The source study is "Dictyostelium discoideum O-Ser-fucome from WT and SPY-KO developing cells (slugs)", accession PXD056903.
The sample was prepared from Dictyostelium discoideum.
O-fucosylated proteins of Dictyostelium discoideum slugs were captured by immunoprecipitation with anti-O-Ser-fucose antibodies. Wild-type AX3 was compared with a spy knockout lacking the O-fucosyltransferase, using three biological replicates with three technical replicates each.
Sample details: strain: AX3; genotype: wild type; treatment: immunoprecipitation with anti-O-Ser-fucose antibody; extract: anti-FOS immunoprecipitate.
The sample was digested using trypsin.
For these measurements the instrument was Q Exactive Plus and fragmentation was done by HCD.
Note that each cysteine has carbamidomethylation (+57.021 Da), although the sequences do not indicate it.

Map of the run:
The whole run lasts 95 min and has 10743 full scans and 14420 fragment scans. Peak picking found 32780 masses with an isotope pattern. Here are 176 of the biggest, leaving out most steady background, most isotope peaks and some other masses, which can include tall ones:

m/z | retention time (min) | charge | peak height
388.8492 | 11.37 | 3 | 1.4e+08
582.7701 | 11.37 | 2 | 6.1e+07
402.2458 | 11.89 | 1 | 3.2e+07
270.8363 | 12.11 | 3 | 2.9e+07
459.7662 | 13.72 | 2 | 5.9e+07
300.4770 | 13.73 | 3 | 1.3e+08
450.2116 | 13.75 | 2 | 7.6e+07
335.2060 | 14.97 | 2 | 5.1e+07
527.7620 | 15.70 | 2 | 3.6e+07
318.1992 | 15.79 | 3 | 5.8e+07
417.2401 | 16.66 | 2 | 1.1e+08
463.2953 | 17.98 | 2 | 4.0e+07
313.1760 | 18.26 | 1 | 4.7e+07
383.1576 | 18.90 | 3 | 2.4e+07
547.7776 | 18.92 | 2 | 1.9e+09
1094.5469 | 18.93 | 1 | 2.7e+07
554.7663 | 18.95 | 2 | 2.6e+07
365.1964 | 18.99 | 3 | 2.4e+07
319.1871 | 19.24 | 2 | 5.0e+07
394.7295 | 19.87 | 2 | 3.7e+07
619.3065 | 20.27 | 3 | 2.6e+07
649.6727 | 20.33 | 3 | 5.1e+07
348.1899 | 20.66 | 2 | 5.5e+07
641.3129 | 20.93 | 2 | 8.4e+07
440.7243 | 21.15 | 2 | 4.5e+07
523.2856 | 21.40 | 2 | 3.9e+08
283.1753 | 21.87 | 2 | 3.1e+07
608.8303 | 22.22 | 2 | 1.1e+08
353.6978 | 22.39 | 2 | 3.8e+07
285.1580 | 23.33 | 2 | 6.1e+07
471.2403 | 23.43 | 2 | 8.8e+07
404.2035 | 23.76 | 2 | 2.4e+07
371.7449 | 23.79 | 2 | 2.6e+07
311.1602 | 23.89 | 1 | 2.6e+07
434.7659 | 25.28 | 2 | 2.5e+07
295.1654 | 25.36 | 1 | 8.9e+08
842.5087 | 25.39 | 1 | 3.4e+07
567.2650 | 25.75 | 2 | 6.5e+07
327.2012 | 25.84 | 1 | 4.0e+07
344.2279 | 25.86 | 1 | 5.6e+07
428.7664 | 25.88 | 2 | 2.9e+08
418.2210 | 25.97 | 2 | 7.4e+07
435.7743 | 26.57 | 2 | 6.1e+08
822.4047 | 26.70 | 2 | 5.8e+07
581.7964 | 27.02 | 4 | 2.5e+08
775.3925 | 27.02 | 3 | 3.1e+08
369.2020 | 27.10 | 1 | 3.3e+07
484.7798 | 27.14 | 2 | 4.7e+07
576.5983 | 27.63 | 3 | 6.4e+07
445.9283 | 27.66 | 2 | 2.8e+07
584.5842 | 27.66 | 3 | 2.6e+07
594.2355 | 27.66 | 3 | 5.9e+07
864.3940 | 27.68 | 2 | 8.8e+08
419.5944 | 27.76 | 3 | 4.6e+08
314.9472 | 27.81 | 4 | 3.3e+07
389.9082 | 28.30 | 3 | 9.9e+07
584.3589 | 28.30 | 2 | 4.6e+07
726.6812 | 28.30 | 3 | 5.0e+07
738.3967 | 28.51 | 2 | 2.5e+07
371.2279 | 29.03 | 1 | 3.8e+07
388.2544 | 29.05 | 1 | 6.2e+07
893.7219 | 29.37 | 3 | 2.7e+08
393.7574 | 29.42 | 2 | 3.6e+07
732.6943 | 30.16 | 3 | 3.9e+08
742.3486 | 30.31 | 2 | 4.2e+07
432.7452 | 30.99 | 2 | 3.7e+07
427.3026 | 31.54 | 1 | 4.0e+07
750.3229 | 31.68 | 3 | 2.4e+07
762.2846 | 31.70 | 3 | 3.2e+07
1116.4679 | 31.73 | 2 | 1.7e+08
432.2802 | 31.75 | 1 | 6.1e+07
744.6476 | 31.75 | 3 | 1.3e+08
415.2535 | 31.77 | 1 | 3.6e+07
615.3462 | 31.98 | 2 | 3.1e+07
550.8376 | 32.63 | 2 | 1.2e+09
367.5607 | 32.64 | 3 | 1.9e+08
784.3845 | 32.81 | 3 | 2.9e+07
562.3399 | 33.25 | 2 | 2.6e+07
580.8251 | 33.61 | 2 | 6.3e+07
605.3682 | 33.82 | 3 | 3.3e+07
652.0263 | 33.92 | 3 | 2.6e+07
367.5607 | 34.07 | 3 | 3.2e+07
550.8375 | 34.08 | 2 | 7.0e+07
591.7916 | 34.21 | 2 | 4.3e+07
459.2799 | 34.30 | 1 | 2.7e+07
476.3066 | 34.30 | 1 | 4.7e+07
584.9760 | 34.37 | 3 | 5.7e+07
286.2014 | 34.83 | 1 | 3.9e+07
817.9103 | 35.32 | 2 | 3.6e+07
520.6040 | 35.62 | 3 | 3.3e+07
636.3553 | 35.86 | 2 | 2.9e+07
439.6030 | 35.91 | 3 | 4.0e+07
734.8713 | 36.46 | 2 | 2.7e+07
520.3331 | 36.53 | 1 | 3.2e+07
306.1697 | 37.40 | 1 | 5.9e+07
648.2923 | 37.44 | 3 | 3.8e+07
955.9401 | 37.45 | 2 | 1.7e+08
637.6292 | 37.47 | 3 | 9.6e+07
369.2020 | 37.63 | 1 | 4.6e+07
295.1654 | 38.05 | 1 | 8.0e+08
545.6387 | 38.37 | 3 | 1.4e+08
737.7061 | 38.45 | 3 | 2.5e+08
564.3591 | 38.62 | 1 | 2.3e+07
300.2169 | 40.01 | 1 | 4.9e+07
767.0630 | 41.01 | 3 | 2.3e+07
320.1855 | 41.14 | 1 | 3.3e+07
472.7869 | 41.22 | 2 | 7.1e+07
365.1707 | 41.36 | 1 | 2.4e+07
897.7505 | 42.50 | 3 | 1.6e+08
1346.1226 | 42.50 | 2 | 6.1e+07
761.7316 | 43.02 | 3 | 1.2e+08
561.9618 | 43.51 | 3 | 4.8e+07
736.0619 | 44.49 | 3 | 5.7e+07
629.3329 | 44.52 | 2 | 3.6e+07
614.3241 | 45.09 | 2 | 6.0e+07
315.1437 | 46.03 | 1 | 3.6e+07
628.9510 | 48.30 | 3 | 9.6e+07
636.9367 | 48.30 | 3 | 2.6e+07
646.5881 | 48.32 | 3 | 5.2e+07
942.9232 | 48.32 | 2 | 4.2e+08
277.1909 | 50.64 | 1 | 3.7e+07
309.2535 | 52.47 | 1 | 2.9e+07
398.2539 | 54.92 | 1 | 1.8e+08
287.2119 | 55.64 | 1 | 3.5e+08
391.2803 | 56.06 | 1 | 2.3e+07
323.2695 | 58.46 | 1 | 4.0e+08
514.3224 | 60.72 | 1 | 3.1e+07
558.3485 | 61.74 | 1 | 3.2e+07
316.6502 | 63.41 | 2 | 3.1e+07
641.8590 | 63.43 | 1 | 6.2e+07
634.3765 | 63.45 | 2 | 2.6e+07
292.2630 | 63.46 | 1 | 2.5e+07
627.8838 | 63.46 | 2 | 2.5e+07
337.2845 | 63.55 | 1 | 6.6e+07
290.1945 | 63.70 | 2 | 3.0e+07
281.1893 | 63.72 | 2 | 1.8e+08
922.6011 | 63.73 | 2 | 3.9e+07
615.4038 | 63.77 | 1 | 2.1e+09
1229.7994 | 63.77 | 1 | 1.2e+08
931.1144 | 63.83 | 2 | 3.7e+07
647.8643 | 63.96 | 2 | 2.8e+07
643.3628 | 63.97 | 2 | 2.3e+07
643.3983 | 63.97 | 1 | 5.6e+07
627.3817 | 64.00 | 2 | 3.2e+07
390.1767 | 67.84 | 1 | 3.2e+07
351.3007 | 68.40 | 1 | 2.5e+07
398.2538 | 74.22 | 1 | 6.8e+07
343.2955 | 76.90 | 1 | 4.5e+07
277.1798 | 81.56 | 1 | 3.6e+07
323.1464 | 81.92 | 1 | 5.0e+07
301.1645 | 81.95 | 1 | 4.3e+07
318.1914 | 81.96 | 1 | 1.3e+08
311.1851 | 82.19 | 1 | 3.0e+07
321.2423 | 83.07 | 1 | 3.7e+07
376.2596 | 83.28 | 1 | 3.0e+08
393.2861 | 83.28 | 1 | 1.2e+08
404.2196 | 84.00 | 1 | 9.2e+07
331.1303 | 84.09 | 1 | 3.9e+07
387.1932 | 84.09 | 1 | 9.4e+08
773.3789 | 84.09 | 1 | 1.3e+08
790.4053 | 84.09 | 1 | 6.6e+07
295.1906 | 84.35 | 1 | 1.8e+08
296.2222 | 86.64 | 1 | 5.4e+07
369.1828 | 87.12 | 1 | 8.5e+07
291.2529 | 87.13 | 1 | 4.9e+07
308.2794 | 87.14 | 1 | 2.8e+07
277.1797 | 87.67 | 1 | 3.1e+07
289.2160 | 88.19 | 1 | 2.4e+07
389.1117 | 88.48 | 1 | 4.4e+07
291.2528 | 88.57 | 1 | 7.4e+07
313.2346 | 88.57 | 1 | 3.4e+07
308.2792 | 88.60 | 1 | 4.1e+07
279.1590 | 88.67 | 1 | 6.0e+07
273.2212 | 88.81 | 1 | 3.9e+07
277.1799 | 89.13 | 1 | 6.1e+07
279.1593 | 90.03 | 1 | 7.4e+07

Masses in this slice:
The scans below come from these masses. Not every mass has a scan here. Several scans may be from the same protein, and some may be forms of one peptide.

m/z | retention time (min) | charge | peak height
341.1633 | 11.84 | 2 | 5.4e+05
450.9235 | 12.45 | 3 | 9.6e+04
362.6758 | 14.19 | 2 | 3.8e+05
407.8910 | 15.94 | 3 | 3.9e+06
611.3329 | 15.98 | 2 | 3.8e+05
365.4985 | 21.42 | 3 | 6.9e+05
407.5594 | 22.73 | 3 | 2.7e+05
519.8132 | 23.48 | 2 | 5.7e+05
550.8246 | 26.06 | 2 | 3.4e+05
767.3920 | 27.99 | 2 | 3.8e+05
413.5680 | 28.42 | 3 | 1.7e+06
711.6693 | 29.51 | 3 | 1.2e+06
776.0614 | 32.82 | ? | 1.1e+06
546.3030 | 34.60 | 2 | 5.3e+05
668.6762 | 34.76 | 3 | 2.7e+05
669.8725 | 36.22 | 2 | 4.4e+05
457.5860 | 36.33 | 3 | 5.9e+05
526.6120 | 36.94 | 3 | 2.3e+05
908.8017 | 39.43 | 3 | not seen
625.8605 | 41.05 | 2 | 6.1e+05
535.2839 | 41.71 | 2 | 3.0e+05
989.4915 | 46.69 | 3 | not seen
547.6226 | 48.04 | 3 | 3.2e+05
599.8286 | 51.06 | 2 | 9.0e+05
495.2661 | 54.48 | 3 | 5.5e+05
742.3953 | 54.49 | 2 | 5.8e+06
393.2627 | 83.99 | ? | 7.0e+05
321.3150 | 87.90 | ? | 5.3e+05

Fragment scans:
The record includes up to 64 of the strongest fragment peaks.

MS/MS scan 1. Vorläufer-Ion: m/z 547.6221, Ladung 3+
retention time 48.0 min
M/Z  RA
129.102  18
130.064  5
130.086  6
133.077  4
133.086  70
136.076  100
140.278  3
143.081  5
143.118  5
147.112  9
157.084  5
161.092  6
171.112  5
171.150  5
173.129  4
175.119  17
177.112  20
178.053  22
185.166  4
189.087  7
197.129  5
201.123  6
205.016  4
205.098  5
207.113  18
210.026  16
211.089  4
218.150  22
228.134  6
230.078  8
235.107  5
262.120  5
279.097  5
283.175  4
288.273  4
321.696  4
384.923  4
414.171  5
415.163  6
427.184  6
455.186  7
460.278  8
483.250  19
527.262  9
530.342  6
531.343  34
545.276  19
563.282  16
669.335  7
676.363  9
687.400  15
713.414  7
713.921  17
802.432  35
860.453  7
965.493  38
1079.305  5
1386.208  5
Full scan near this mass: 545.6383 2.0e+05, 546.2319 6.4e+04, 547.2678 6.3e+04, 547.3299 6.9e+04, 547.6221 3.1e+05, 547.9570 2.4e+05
Peak labels: y1 at 147.112 | y2 at 218.150 | y4 at 460.278 | y6 at 687.400 | y7 at 802.432 | y8 at 965.493 | y8++ at 483.250 | b2 at 189.087 | b6 at 563.282 | b7 at 676.363 | y1-H2O at 129.102 | y1-NH3 at 130.086 | y2-NH3 at 201.123 | b6-H2O at 545.276 | a2 at 161.092 | int GL-CO at 143.118 | int GL at 171.112 | int GF at 205.098 | int NL at 228.134 | int DN at 230.078 | int GFG at 262.120 | int YD at 279.097 | imm. Y at 136.076
Possible peptides:
* STGFGLIYDNLEIAK [0.99]

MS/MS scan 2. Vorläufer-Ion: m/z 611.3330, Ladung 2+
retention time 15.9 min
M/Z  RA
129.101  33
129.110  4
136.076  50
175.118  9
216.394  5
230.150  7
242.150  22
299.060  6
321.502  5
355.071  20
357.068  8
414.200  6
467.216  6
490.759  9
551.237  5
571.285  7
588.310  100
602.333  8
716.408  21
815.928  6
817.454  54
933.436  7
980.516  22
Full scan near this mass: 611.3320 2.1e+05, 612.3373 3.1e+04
Peak labels: y1 at 175.118 | y5 at 588.310 | y6 at 716.408 | y7 at 817.454 | y8 at 980.516 | y8++ at 490.759 | b3 at 242.150 | y5-NH3 at 571.285 | precursor-H2O++ at 602.333 | int TK at 230.150 | int PQTS at 414.200 | imm. Y at 136.076
Possible peptides:
* AGLYTKPQTSR [0.99]

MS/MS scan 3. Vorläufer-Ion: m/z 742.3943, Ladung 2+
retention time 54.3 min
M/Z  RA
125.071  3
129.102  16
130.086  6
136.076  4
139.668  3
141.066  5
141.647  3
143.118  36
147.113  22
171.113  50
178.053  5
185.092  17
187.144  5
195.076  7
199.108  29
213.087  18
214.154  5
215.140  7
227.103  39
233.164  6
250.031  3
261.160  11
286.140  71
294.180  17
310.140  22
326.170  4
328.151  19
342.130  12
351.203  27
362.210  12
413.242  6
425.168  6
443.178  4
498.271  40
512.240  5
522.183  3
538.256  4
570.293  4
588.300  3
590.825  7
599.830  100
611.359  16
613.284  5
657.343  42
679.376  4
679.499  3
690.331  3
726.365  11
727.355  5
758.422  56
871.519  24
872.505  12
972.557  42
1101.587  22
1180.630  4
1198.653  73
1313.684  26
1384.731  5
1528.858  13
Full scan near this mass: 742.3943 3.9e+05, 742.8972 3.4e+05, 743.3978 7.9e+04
Peak labels: y1 at 147.113 | y2 at 294.180 | y3 at 351.203 | y4 at 498.271 | y5 at 611.359 | y6 at 758.422 | y7 at 871.519 | y8 at 972.557 | y9 at 1101.587 | y10 at 1198.653 | y10++ at 599.830 | y11 at 1313.684 | y11++ at 657.343 | y12 at 1384.731 | b2 at 171.113 | b3 at 286.140 | b5 at 512.240 | b6 at 613.284 | b7 at 726.365 | y1-H2O at 129.102 | y1-NH3 at 130.086 | y10-H2O at 1180.630 | y10-H2O++ at 590.825 | a2 at 143.118 | int DP-CO at 185.092 | int TI-CO at 187.144 | int PE-CO at 199.108 | int DP at 213.087 | int TI at 215.140 | int PE at 227.103 | int IF-CO at 233.164 | int IF at 261.160 | int PET-H2O at 310.140 | int PET at 328.151 | int DPE at 342.130 | int TIF at 362.210 | int DPET at 443.178 | int PETIF at 588.300
Possible peptides:
* VADPETIFLFGFK [0.99]

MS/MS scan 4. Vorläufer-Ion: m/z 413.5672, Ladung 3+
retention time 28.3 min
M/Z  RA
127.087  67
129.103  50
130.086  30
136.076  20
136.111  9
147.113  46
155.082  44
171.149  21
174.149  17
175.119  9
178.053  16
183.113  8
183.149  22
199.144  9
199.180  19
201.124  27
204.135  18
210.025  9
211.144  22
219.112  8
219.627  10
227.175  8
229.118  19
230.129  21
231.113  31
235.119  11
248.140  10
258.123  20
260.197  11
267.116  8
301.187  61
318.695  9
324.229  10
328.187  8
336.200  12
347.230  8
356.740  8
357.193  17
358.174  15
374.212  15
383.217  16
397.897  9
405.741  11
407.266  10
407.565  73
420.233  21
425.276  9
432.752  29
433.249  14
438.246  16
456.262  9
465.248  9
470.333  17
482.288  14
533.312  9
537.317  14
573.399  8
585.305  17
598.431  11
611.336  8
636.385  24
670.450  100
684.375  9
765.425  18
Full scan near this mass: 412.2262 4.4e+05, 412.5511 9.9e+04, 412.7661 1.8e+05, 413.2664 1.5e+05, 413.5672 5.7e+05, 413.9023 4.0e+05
Peak labels: y1 at 147.113 | y2 at 204.135 | y3 at 301.187 | y4 at 438.246 | y4++ at 219.627 | y5 at 537.317 | y6 at 636.385 | y6++ at 318.695 | y7 at 765.425 | y7++ at 383.217 | y8++ at 432.752 | y9++ at 482.288 | y1-H2O at 129.103 | y1-NH3 at 130.086 | y4-H2O at 420.233 | y7-H2O++ at 374.212 | b2-H2O at 258.123 | b3-H2O at 357.193 | b3-NH3 at 358.174 | b4-H2O at 456.262 | b5-H2O at 585.305 | b6-H2O at 684.375 | a2 at 248.140 | precursor-H2O+++ at 407.565 | int VVE at 328.187 | int EVVH at 465.248
Possible peptides:
* QFVVEVVHPGK [0.99]

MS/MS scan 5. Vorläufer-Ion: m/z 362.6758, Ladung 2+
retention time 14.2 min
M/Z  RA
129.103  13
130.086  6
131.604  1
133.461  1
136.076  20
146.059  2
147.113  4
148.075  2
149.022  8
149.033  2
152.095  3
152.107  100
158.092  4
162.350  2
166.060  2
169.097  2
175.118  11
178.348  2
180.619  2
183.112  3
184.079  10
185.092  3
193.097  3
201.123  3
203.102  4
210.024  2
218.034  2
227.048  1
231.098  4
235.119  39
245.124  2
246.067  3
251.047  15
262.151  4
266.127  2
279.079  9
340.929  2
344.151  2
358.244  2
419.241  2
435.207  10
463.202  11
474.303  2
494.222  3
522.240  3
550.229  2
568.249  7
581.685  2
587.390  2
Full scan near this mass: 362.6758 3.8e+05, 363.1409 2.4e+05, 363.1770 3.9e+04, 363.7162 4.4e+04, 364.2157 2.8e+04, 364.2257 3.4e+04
Peak labels: no assignments
Possible peptides: no peptide assigned

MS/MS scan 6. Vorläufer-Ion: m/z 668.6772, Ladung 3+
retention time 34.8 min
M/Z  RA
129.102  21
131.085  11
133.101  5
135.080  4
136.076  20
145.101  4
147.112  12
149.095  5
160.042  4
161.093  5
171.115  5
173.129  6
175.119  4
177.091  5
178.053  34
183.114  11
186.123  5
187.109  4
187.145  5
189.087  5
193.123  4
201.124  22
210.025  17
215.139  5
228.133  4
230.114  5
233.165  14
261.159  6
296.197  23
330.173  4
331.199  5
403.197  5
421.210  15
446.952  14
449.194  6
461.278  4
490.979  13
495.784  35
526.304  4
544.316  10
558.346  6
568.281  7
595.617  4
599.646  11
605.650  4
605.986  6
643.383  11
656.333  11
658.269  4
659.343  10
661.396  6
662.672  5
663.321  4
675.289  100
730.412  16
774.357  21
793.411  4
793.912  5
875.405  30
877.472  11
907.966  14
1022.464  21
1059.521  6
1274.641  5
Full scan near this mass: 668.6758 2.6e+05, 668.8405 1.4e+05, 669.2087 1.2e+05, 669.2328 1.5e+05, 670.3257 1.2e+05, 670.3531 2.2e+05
Peak labels: y1 at 147.112 | y3 at 331.199 | y14++ at 793.411 | y16++ at 907.966 | y16+++ at 605.650 | b2 at 189.087 | b10 at 1059.521 | y1-H2O at 129.102 | a2 at 161.093 | precursor-NH3+++ at 662.672 | y16+++ isotope at 605.986 | y14++ isotope at 793.912
Possible peptides:
* TSTQNVVTIDVETFHSPK picked at isotope +1 [0.40]

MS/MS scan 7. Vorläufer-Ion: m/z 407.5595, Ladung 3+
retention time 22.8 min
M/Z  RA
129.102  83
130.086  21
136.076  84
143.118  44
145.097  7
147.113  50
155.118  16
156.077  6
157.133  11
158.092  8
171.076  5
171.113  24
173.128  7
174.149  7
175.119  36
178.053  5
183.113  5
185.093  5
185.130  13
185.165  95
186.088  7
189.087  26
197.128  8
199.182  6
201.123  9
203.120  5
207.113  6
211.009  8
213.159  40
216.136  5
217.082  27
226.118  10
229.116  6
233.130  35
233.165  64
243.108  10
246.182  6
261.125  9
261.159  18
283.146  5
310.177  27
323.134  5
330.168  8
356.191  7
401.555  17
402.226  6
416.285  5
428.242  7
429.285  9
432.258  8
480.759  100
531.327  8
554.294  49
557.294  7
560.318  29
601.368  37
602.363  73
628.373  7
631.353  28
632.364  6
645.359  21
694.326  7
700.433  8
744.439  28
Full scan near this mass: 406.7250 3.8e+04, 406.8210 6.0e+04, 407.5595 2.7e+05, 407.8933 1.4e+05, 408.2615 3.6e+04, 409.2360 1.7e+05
Peak labels: y1 at 147.113 | y5 at 560.318 | y6 at 631.353 | y7 at 744.439 | y9++ at 480.759 | y10++ at 554.294 | b2 at 261.159 | y1-H2O at 129.102 | y1-NH3 at 130.086 | y8-H2O++ at 428.242 | a2 at 233.165 | precursor-H2O+++ at 401.555 | int AGN at 243.108 | int SEL at 330.168 | int LAGN at 356.191
Possible peptides:
* LFSELAGNNKK [0.95]

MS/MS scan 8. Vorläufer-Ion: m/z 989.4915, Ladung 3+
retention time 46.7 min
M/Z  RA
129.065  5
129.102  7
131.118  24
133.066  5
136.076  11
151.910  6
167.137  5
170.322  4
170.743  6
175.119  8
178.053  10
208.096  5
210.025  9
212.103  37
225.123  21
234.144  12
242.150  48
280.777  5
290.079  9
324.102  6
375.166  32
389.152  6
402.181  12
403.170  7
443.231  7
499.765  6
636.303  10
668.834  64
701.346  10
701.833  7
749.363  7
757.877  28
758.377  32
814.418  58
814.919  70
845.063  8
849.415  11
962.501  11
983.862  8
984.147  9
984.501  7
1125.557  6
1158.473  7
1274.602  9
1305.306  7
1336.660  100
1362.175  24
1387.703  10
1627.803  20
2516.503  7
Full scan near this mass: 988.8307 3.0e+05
Peak labels: no assignments
Possible peptides: unknown

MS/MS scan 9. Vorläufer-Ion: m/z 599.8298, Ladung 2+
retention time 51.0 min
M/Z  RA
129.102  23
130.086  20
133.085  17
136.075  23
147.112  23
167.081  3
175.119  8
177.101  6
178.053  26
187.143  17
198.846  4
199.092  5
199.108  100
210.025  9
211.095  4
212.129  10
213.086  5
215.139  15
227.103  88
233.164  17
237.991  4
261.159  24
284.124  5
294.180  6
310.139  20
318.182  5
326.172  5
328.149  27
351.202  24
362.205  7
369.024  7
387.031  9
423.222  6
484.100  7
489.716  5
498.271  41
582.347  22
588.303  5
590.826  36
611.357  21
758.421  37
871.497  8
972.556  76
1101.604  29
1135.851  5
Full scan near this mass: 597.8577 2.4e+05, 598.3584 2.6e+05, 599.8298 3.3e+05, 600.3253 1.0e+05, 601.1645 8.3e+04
Against scan 3, this peptide measures about 285.13 Da lighter. Recurring here: that scan's y1, y2, y3, y4, y5, y6, y8 and y9. Shifted by that mass: that scan's b6 to 328.149 (b3 here).
Peak labels: y1 at 147.112 | y2 at 294.180 | y3 at 351.202 | y4 at 498.271 | y5 at 611.357 | y6 at 758.421 | y7 at 871.497 | y8 at 972.556 | y9 at 1101.604 | b2 at 227.103 | b3 at 328.149 | b5 at 588.303 | y1-H2O at 129.102 | y1-NH3 at 130.086 | b3-H2O at 310.139 | b4-H2O at 423.222 | a2 at 199.108 | precursor-H2O++ at 590.826 | int TI-CO at 187.143 | int TI at 215.139 | int IF-CO at 233.164 | int IF at 261.159 | int LFG at 318.182 | int TIF at 362.205
Possible peptides:
* PETIFLFGFK [0.99]

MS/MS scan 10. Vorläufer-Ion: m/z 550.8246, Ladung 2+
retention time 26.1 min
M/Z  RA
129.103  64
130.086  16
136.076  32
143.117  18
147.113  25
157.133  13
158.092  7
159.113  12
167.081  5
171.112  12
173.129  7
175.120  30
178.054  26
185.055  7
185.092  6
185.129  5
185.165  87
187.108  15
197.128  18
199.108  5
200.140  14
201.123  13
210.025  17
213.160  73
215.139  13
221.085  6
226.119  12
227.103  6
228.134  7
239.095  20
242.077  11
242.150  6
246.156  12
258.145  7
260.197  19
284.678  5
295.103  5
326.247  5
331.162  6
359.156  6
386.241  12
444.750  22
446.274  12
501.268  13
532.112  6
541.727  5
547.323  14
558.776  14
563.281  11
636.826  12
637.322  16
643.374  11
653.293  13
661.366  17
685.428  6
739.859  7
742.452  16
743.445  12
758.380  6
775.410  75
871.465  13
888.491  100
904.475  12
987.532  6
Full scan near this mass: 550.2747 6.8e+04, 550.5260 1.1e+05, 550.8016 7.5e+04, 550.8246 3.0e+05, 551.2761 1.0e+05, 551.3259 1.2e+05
Peak labels: y1 at 175.120 | y2 at 246.156 | y4 at 446.274 | y5 at 547.323 | y6 at 661.366 | y7 at 775.410 | y8 at 888.491 | y8++ at 444.750 | b2 at 213.160 | b3 at 326.247 | y1-NH3 at 158.092 | y7-NH3 at 758.380 | y8-NH3 at 871.465 | a2 at 185.165 | int IA-CO at 157.133 | int SI-CO at 173.129 | int IA at 185.129 | int IN-CO at 200.140 | int SI at 201.123 | int IN at 228.134
Possible peptides:
* IVINNTSIAR [0.99]

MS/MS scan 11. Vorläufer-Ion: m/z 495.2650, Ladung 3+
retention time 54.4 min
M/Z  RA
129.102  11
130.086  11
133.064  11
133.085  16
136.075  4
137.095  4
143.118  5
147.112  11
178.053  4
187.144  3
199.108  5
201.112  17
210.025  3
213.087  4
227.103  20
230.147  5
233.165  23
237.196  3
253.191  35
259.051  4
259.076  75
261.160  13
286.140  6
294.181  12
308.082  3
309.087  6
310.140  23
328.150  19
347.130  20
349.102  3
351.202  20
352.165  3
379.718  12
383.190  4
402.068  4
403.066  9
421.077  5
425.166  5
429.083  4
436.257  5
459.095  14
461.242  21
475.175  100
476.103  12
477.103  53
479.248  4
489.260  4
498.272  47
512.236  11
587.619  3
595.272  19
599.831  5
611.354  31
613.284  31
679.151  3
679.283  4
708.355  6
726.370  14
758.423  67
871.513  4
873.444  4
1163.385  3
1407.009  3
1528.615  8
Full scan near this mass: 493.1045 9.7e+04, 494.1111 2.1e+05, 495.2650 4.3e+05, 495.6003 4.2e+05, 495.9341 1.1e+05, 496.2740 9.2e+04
Same neutral mass as scan 3, in a different charge state and at about the same time. Shared peaks include that scan's y1, y2, y3, y4, y5, y6, y7 and y10++.
Peak labels: y1 at 147.112 | y2 at 294.181 | y3 at 351.202 | y4 at 498.272 | y5 at 611.354 | y6 at 758.423 | y6++ at 379.718 | y7 at 871.513 | y7++ at 436.257 | y10++ at 599.831 | b3 at 286.140 | b4 at 383.190 | b5 at 512.236 | b6 at 613.284 | b7 at 726.370 | b8 at 873.444 | y1-H2O at 129.102 | y1-NH3 at 130.086 | b6-H2O at 595.272 | b7-H2O at 708.355 | a2 at 143.118 | precursor-H2O+++ at 489.260 | int PET-H2O at 310.140 | int PET at 328.150 | int FGF at 352.165
Possible peptides:
* VADPETIFLFGFK [0.99]

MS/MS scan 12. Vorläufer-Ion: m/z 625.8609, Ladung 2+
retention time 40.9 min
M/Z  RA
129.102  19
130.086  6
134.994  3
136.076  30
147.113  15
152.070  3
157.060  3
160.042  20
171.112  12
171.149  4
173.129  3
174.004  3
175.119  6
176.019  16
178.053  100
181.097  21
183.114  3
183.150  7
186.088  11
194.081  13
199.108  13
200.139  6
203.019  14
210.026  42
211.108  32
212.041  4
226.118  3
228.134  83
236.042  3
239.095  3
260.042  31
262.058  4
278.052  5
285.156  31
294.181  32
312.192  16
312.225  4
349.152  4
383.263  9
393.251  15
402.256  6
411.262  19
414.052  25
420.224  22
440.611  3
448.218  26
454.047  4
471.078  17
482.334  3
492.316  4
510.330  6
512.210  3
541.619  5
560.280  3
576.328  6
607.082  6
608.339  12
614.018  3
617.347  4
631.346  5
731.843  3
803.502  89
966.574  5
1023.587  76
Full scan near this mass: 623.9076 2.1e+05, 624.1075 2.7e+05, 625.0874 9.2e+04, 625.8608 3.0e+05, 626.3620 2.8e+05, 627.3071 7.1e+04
Peak labels: y1 at 147.113 | y2 at 294.181 | y3 at 393.251 | y4 at 492.316 | y7 at 803.502 | y7++ at 402.256 | y8 at 966.574 | y9 at 1023.587 | y10++ at 576.328 | b2 at 228.134 | b3 at 285.156 | b4 at 448.218 | y1-H2O at 129.102 | y1-NH3 at 130.086 | b2-NH3 at 211.108 | a2 at 200.139 | a4 at 420.224 | precursor-NH3++ at 617.347 | int PT-CO at 171.112 | int PT-H2O at 181.097 | int QG at 186.088 | int PT at 199.108 | int PTL at 312.192 | int QGY at 349.152 | int PTLV at 411.262 | int PTLVV at 510.330 | imm. Y at 136.076
Possible peptides:
* VQGYPTLVVFK [0.99]

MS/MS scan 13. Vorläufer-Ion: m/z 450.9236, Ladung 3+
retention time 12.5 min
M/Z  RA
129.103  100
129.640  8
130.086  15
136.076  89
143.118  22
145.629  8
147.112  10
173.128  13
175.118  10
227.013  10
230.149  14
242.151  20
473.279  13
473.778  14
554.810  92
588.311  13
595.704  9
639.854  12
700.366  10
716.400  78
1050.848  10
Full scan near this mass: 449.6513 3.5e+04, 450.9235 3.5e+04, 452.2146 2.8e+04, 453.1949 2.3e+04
Peak labels: y1 at 147.112 | y6 at 716.400 | y8++ at 473.279 | y9++ at 554.810 | y11++ at 639.854 | b3 at 242.151 | y1-H2O at 129.103 | y1-NH3 at 130.086 | int TK at 230.149 | imm. Y at 136.076 | y8++ isotope at 473.778
Possible peptides:
* AGLYTKPQTSRK picked at isotope +1 [0.90]

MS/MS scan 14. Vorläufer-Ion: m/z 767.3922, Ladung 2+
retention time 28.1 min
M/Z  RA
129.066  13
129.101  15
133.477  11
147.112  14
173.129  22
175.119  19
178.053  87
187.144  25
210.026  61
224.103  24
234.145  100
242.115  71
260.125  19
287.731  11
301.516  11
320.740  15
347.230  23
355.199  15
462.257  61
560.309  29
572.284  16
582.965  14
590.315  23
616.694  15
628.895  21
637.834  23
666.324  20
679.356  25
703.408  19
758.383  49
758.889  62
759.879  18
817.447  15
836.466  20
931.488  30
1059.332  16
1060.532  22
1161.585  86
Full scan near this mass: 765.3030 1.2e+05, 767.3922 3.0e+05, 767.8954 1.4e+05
Peak labels: y1 at 147.112 | y2 at 234.145 | y3 at 347.230 | y4 at 462.257 | y5 at 590.315 | y6 at 703.408 | y7 at 817.447 | y8 at 931.488 | y9 at 1060.532 | y10 at 1161.585 | y11++ at 637.834 | b3 at 260.125 | y1-H2O at 129.101 | y10-H2O++ at 572.284 | y12-H2O++ at 679.356 | b3-H2O at 242.115 | b4-H2O at 355.199 | precursor-H2O++ at 758.383 | precursor-NH3++ at 758.889
Possible peptides:
* ASTLTENNIQDISK [0.99]

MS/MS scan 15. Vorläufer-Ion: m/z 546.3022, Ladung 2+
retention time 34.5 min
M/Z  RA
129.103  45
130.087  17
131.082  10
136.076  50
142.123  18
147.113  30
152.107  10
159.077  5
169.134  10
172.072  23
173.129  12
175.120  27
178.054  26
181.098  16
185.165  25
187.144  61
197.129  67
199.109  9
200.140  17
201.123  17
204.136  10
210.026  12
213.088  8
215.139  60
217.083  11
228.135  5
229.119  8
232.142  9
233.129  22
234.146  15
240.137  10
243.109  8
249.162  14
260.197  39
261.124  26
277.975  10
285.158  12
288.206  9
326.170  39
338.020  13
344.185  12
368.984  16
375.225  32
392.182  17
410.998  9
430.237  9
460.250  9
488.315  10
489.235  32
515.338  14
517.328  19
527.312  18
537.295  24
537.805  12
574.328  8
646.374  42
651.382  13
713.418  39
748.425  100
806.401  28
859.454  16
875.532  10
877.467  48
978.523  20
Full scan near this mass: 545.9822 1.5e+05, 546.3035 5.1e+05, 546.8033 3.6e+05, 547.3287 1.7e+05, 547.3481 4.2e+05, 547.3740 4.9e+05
Peak labels: y1 at 147.113 | y2 at 260.197 | y3 at 375.225 | y6 at 748.425 | y7 at 877.467 | y8 at 978.523 | b2 at 215.139 | b3 at 344.185 | y1-H2O at 129.103 | y1-NH3 at 130.087 | y7-H2O at 859.454 | y7-H2O++ at 430.237 | b2-H2O at 197.129 | b3-H2O at 326.170 | a2 at 187.144 | precursor-H2O++ at 537.295 | int ID-CO at 201.123 | int ID at 229.119 | int PY-CO at 233.129 | int PY at 261.124 | int YID at 392.182 | int PYID at 489.235 | imm. Y at 136.076
Possible peptides:
* LTEPYIDLK [0.99]

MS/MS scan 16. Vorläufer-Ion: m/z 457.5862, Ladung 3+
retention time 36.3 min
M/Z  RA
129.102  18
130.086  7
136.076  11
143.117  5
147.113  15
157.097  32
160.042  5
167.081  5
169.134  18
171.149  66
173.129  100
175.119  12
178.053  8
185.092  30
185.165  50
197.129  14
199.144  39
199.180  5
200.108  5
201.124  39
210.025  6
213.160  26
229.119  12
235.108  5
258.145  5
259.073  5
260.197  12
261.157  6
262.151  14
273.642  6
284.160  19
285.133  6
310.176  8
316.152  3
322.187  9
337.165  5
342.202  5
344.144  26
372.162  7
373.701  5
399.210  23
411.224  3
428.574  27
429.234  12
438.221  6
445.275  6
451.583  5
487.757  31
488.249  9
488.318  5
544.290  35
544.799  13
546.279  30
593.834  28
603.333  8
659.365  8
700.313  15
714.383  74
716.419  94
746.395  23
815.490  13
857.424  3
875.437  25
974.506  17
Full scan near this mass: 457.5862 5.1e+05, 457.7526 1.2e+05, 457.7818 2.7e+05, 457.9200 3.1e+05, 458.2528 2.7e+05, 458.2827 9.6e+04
Peak labels: y1 at 175.119 | y2 at 262.151 | y3 at 399.210 | y3++ at 200.108 | y4 at 546.279 | y4++ at 273.642 | y5 at 659.365 | y6 at 746.395 | y6++ at 373.701 | y7 at 875.437 | y7++ at 438.221 | y8 at 974.506 | y8++ at 487.757 | y10++ at 593.834 | y11+++ at 428.574 | b2 at 185.092 | b3 at 284.160 | y7-H2O at 857.424 | b2-H2O at 167.081 | a2 at 157.097 | precursor-H2O+++ at 451.583 | int VES at 316.152 | int IVE at 342.202 | int IVES at 429.234
Possible peptides:
* SPVIVESIFHSR [0.99]

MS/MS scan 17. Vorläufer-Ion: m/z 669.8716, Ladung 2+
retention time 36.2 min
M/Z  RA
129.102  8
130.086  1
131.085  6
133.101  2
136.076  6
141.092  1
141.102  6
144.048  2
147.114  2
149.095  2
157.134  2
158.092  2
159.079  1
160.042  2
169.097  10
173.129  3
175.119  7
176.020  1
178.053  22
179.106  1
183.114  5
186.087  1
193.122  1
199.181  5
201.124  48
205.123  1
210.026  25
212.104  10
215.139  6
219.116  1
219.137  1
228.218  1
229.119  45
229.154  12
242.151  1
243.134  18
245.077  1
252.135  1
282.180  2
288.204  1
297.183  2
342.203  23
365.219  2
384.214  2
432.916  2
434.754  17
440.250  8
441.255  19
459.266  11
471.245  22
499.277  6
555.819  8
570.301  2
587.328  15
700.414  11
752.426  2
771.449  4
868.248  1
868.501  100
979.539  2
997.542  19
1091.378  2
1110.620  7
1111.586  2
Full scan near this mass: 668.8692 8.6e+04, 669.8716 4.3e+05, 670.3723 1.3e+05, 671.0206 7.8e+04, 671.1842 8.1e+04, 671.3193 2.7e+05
Peak labels: y1 at 175.119 | y2 at 288.204 | y4 at 459.266 | y5 at 587.328 | y6 at 700.414 | y7 at 771.449 | y8 at 868.501 | y8++ at 434.754 | y9 at 997.542 | y9++ at 499.277 | y10 at 1110.620 | y10++ at 555.819 | b2 at 229.119 | b3 at 342.203 | b4 at 471.245 | b7 at 752.426 | y1-NH3 at 158.092 | y4-H2O at 441.255 | y5-NH3 at 570.301 | y9-H2O at 979.539 | a2 at 201.124 | int PA-CO at 141.102 | int PA at 169.097 | int QG at 186.087 | int IE-CO at 215.139 | int IQ at 242.151 | int IE at 243.134 | int PAI at 282.180
Possible peptides:
* DIIEPAIQGNLR [0.99]

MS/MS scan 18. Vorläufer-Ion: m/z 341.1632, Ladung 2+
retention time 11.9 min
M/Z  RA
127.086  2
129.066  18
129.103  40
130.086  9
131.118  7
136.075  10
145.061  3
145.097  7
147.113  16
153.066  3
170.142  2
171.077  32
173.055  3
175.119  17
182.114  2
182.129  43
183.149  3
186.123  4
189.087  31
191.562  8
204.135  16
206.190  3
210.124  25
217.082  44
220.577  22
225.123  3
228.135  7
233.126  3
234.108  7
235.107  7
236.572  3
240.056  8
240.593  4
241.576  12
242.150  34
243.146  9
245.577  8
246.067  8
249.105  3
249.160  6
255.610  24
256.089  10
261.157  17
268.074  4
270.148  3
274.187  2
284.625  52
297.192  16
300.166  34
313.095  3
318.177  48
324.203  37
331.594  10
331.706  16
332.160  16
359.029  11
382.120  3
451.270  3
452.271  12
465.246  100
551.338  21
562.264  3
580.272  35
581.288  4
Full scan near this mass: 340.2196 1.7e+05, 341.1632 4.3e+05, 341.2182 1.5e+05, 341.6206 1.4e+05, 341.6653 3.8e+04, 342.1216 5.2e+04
Peak labels: y1 at 147.113 | y2 at 204.135 | y3 at 261.157 | y4 at 318.177 | y5 at 465.246 | y5++ at 233.126 | y6 at 580.272 | b2 at 217.082 | y1-H2O at 129.103 | y1-NH3 at 130.086 | y2-H2O at 186.123 | y3-H2O at 243.146 | y4-H2O at 300.166 | y6-H2O at 562.264 | a2 at 189.087 | precursor-H2O++ at 332.160
Possible peptides:
* TDFGGGK [0.99]

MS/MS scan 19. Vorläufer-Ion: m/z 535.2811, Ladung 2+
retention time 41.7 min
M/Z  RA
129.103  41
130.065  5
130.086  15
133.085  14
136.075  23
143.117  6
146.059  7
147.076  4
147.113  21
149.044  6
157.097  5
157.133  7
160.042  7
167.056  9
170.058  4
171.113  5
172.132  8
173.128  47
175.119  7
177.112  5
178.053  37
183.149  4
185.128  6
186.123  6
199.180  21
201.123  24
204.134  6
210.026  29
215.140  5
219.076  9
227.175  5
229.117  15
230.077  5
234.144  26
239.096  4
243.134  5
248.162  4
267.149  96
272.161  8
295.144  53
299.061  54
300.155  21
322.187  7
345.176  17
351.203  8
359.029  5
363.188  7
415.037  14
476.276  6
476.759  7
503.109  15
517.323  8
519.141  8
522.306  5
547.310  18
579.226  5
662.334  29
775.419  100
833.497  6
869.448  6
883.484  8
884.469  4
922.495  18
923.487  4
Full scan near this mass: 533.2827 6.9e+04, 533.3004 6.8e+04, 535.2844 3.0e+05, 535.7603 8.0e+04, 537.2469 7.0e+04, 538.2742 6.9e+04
Peak labels: y1 at 147.113 | y2 at 234.144 | y3 at 363.188 | y4 at 476.276 | y5 at 547.310 | y6 at 662.334 | y7 at 775.419 | y8 at 922.495 | b2 at 295.144 | y1-H2O at 129.103 | y1-NH3 at 130.086 | y3-H2O at 345.176 | a2 at 267.149 | int AI-CO at 157.133 | int AI at 185.128 | int LD-CO at 201.123 | int IE-CO at 215.140 | int LD at 229.117 | int IE at 243.134 | int LDA at 300.155
Possible peptides:
* FFLDAIESK [0.99]

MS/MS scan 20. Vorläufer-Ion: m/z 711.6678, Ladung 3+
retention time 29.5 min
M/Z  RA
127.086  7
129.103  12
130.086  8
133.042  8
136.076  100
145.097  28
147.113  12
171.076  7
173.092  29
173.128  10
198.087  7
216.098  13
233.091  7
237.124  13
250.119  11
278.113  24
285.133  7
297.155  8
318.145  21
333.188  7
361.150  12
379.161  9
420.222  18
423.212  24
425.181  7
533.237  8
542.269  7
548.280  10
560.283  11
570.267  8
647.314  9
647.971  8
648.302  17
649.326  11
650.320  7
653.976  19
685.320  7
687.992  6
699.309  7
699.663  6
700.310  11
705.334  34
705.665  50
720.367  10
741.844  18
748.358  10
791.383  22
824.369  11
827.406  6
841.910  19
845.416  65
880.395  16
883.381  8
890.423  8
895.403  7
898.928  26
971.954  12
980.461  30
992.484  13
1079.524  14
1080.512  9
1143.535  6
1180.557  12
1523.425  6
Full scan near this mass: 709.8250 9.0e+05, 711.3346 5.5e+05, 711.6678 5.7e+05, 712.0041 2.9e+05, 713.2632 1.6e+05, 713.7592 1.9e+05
Peak labels: y11++ at 685.320 | y12++ at 741.844 | b2 at 278.113 | b7 at 890.423 | b13++ at 791.383 | b14++ at 841.910 | a2 at 250.119 | a3 at 379.161 | precursor-NH3+++ at 705.334 | imm. C(cam) at 133.042 | imm. Y at 136.076 | precursor-NH3+++ isotope at 705.665
Possible peptides:
* NYENKIQLNSFETTCNR picked at isotope +2 [0.30]

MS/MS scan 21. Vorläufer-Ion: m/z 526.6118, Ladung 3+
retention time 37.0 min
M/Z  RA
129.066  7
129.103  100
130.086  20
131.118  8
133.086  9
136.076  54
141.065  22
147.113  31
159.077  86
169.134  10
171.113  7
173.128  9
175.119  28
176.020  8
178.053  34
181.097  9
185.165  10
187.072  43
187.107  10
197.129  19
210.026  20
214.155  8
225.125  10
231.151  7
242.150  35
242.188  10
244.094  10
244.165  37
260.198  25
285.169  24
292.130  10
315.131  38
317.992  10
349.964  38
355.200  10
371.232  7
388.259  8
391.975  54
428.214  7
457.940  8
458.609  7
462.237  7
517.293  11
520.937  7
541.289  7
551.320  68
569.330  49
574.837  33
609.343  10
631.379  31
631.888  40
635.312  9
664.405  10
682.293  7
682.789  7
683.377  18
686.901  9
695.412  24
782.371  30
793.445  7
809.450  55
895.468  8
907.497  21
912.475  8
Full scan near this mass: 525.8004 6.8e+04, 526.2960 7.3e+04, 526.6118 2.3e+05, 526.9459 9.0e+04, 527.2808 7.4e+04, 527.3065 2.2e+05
Peak labels: y1 at 147.113 | y2 at 244.165 | y3++ at 187.107 | y5 at 569.330 | y5++ at 285.169 | y6 at 683.377 | b5 at 635.312 | b6 at 782.371 | b7 at 895.468 | y1-H2O at 129.103 | y1-NH3 at 130.086 | y3-H2O at 355.200 | y5-H2O at 551.320 | precursor-NH3+++ at 520.937
Possible peptides:
* KTEFEFLNPVEPK [0.99]

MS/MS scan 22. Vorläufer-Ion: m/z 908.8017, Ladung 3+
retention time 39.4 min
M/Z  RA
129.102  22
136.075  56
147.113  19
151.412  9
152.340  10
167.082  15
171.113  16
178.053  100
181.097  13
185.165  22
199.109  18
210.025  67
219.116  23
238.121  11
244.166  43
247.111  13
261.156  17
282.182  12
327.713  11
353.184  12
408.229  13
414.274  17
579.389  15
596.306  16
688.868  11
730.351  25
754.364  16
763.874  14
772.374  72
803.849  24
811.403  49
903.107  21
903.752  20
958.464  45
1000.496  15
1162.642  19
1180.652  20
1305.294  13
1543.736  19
Peak labels: y1 at 147.113 | y2 at 261.156 | y3 at 408.229 | y5 at 596.306 | y7 at 754.364 | y8 at 811.403 | y9 at 958.464 | y15 at 1543.736 | y15++ at 772.374 | b13 at 1180.652 | y1-H2O at 129.102 | y15-NH3++ at 763.874 | b3-H2O at 282.182 | b13-H2O at 1162.642 | a2 at 185.165
Possible peptides:
* LVSAPVSATPSAVPTATSQFGGTTSFNK picked at isotope +1 [0.90]

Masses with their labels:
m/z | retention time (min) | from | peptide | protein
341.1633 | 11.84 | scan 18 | TDFGGGK | rps24
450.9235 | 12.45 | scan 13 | AGLYTKPQTSRK picked at isotope +1 | rps24
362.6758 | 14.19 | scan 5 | unknown | -
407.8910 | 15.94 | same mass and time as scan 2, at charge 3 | AGLYTKPQTSR | rps24
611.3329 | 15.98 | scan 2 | AGLYTKPQTSR | rps24
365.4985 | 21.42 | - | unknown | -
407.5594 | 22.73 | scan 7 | LFSELAGNNKK | pdi2
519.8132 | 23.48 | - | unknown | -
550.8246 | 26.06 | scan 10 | IVINNTSIAR | Uncharacterized protein (Q75JS7)
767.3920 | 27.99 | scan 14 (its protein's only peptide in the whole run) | ASTLTENNIQDISK | Uncharacterized protein (Q54E39) (rests on one peptide)
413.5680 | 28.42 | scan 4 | QFVVEVVHPGK | rps24
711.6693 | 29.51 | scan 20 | NYENKIQLNSFETTCNR picked at isotope +2 (only a guess) | Uncharacterized protein (Q75JS7), if the peptide is right
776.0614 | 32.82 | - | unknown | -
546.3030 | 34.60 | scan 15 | LTEPYIDLK | NAD-dependent epimerase/dehydratase family protein (Q54KL2)
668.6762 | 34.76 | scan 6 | TSTQNVVTIDVETFHSPK picked at isotope +1 (only a guess) | Uncharacterized protein (Q75JS7), if the peptide is right
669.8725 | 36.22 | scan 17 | DIIEPAIQGNLR | NAD-dependent epimerase/dehydratase family protein (Q54KL2)
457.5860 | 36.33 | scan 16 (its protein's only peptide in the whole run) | SPVIVESIFHSR | cxeA (rests on one peptide)
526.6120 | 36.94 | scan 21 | KTEFEFLNPVEPK | Uncharacterized protein (Q75JS7)
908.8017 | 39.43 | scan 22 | LVSAPVSATPSAVPTATSQFGGTTSFNK picked at isotope +1 | Uncharacterized protein (Q75JS7)
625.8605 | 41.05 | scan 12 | VQGYPTLVVFK | pdi2
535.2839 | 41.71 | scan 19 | FFLDAIESK | DDB_G0292410
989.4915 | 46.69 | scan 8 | unknown | -
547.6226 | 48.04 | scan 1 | STGFGLIYDNLEIAK | rps24
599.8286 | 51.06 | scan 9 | PETIFLFGFK | rps24
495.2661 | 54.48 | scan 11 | VADPETIFLFGFK | rps24
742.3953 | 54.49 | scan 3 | VADPETIFLFGFK | rps24
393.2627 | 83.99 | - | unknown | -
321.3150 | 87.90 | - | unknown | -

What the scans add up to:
- Scans 1, 2, 3, 4, 9, 11, 13 and 18: 7 peptides of Small ribosomal subunit protein eS24 (rps24, Q75K27). These scans cover residues 23-33, 51-85 and 96-107 of its 126 residues.
- Scans 7 and 12: 2 peptides of Protein disulfide-isomerase 2 (pdi2, Q54EN4). These scans cover residues 112-122 and 184-194 of its 513 residues.
- Scans 10, 21 and 22: 3 peptides of Uncharacterized protein (DDB_G0272200, Q75JS7). These scans cover residues 164-173, 376-388 and 709-736 of its 877 residues. Scans 6 and 20 may belong here too.
- Scans 15 and 17: 2 peptides of NAD-dependent epimerase/dehydratase family protein (DDB_G0287277, Q54KL2). These scans cover residues 101-112 and 307-315 of its 337 residues.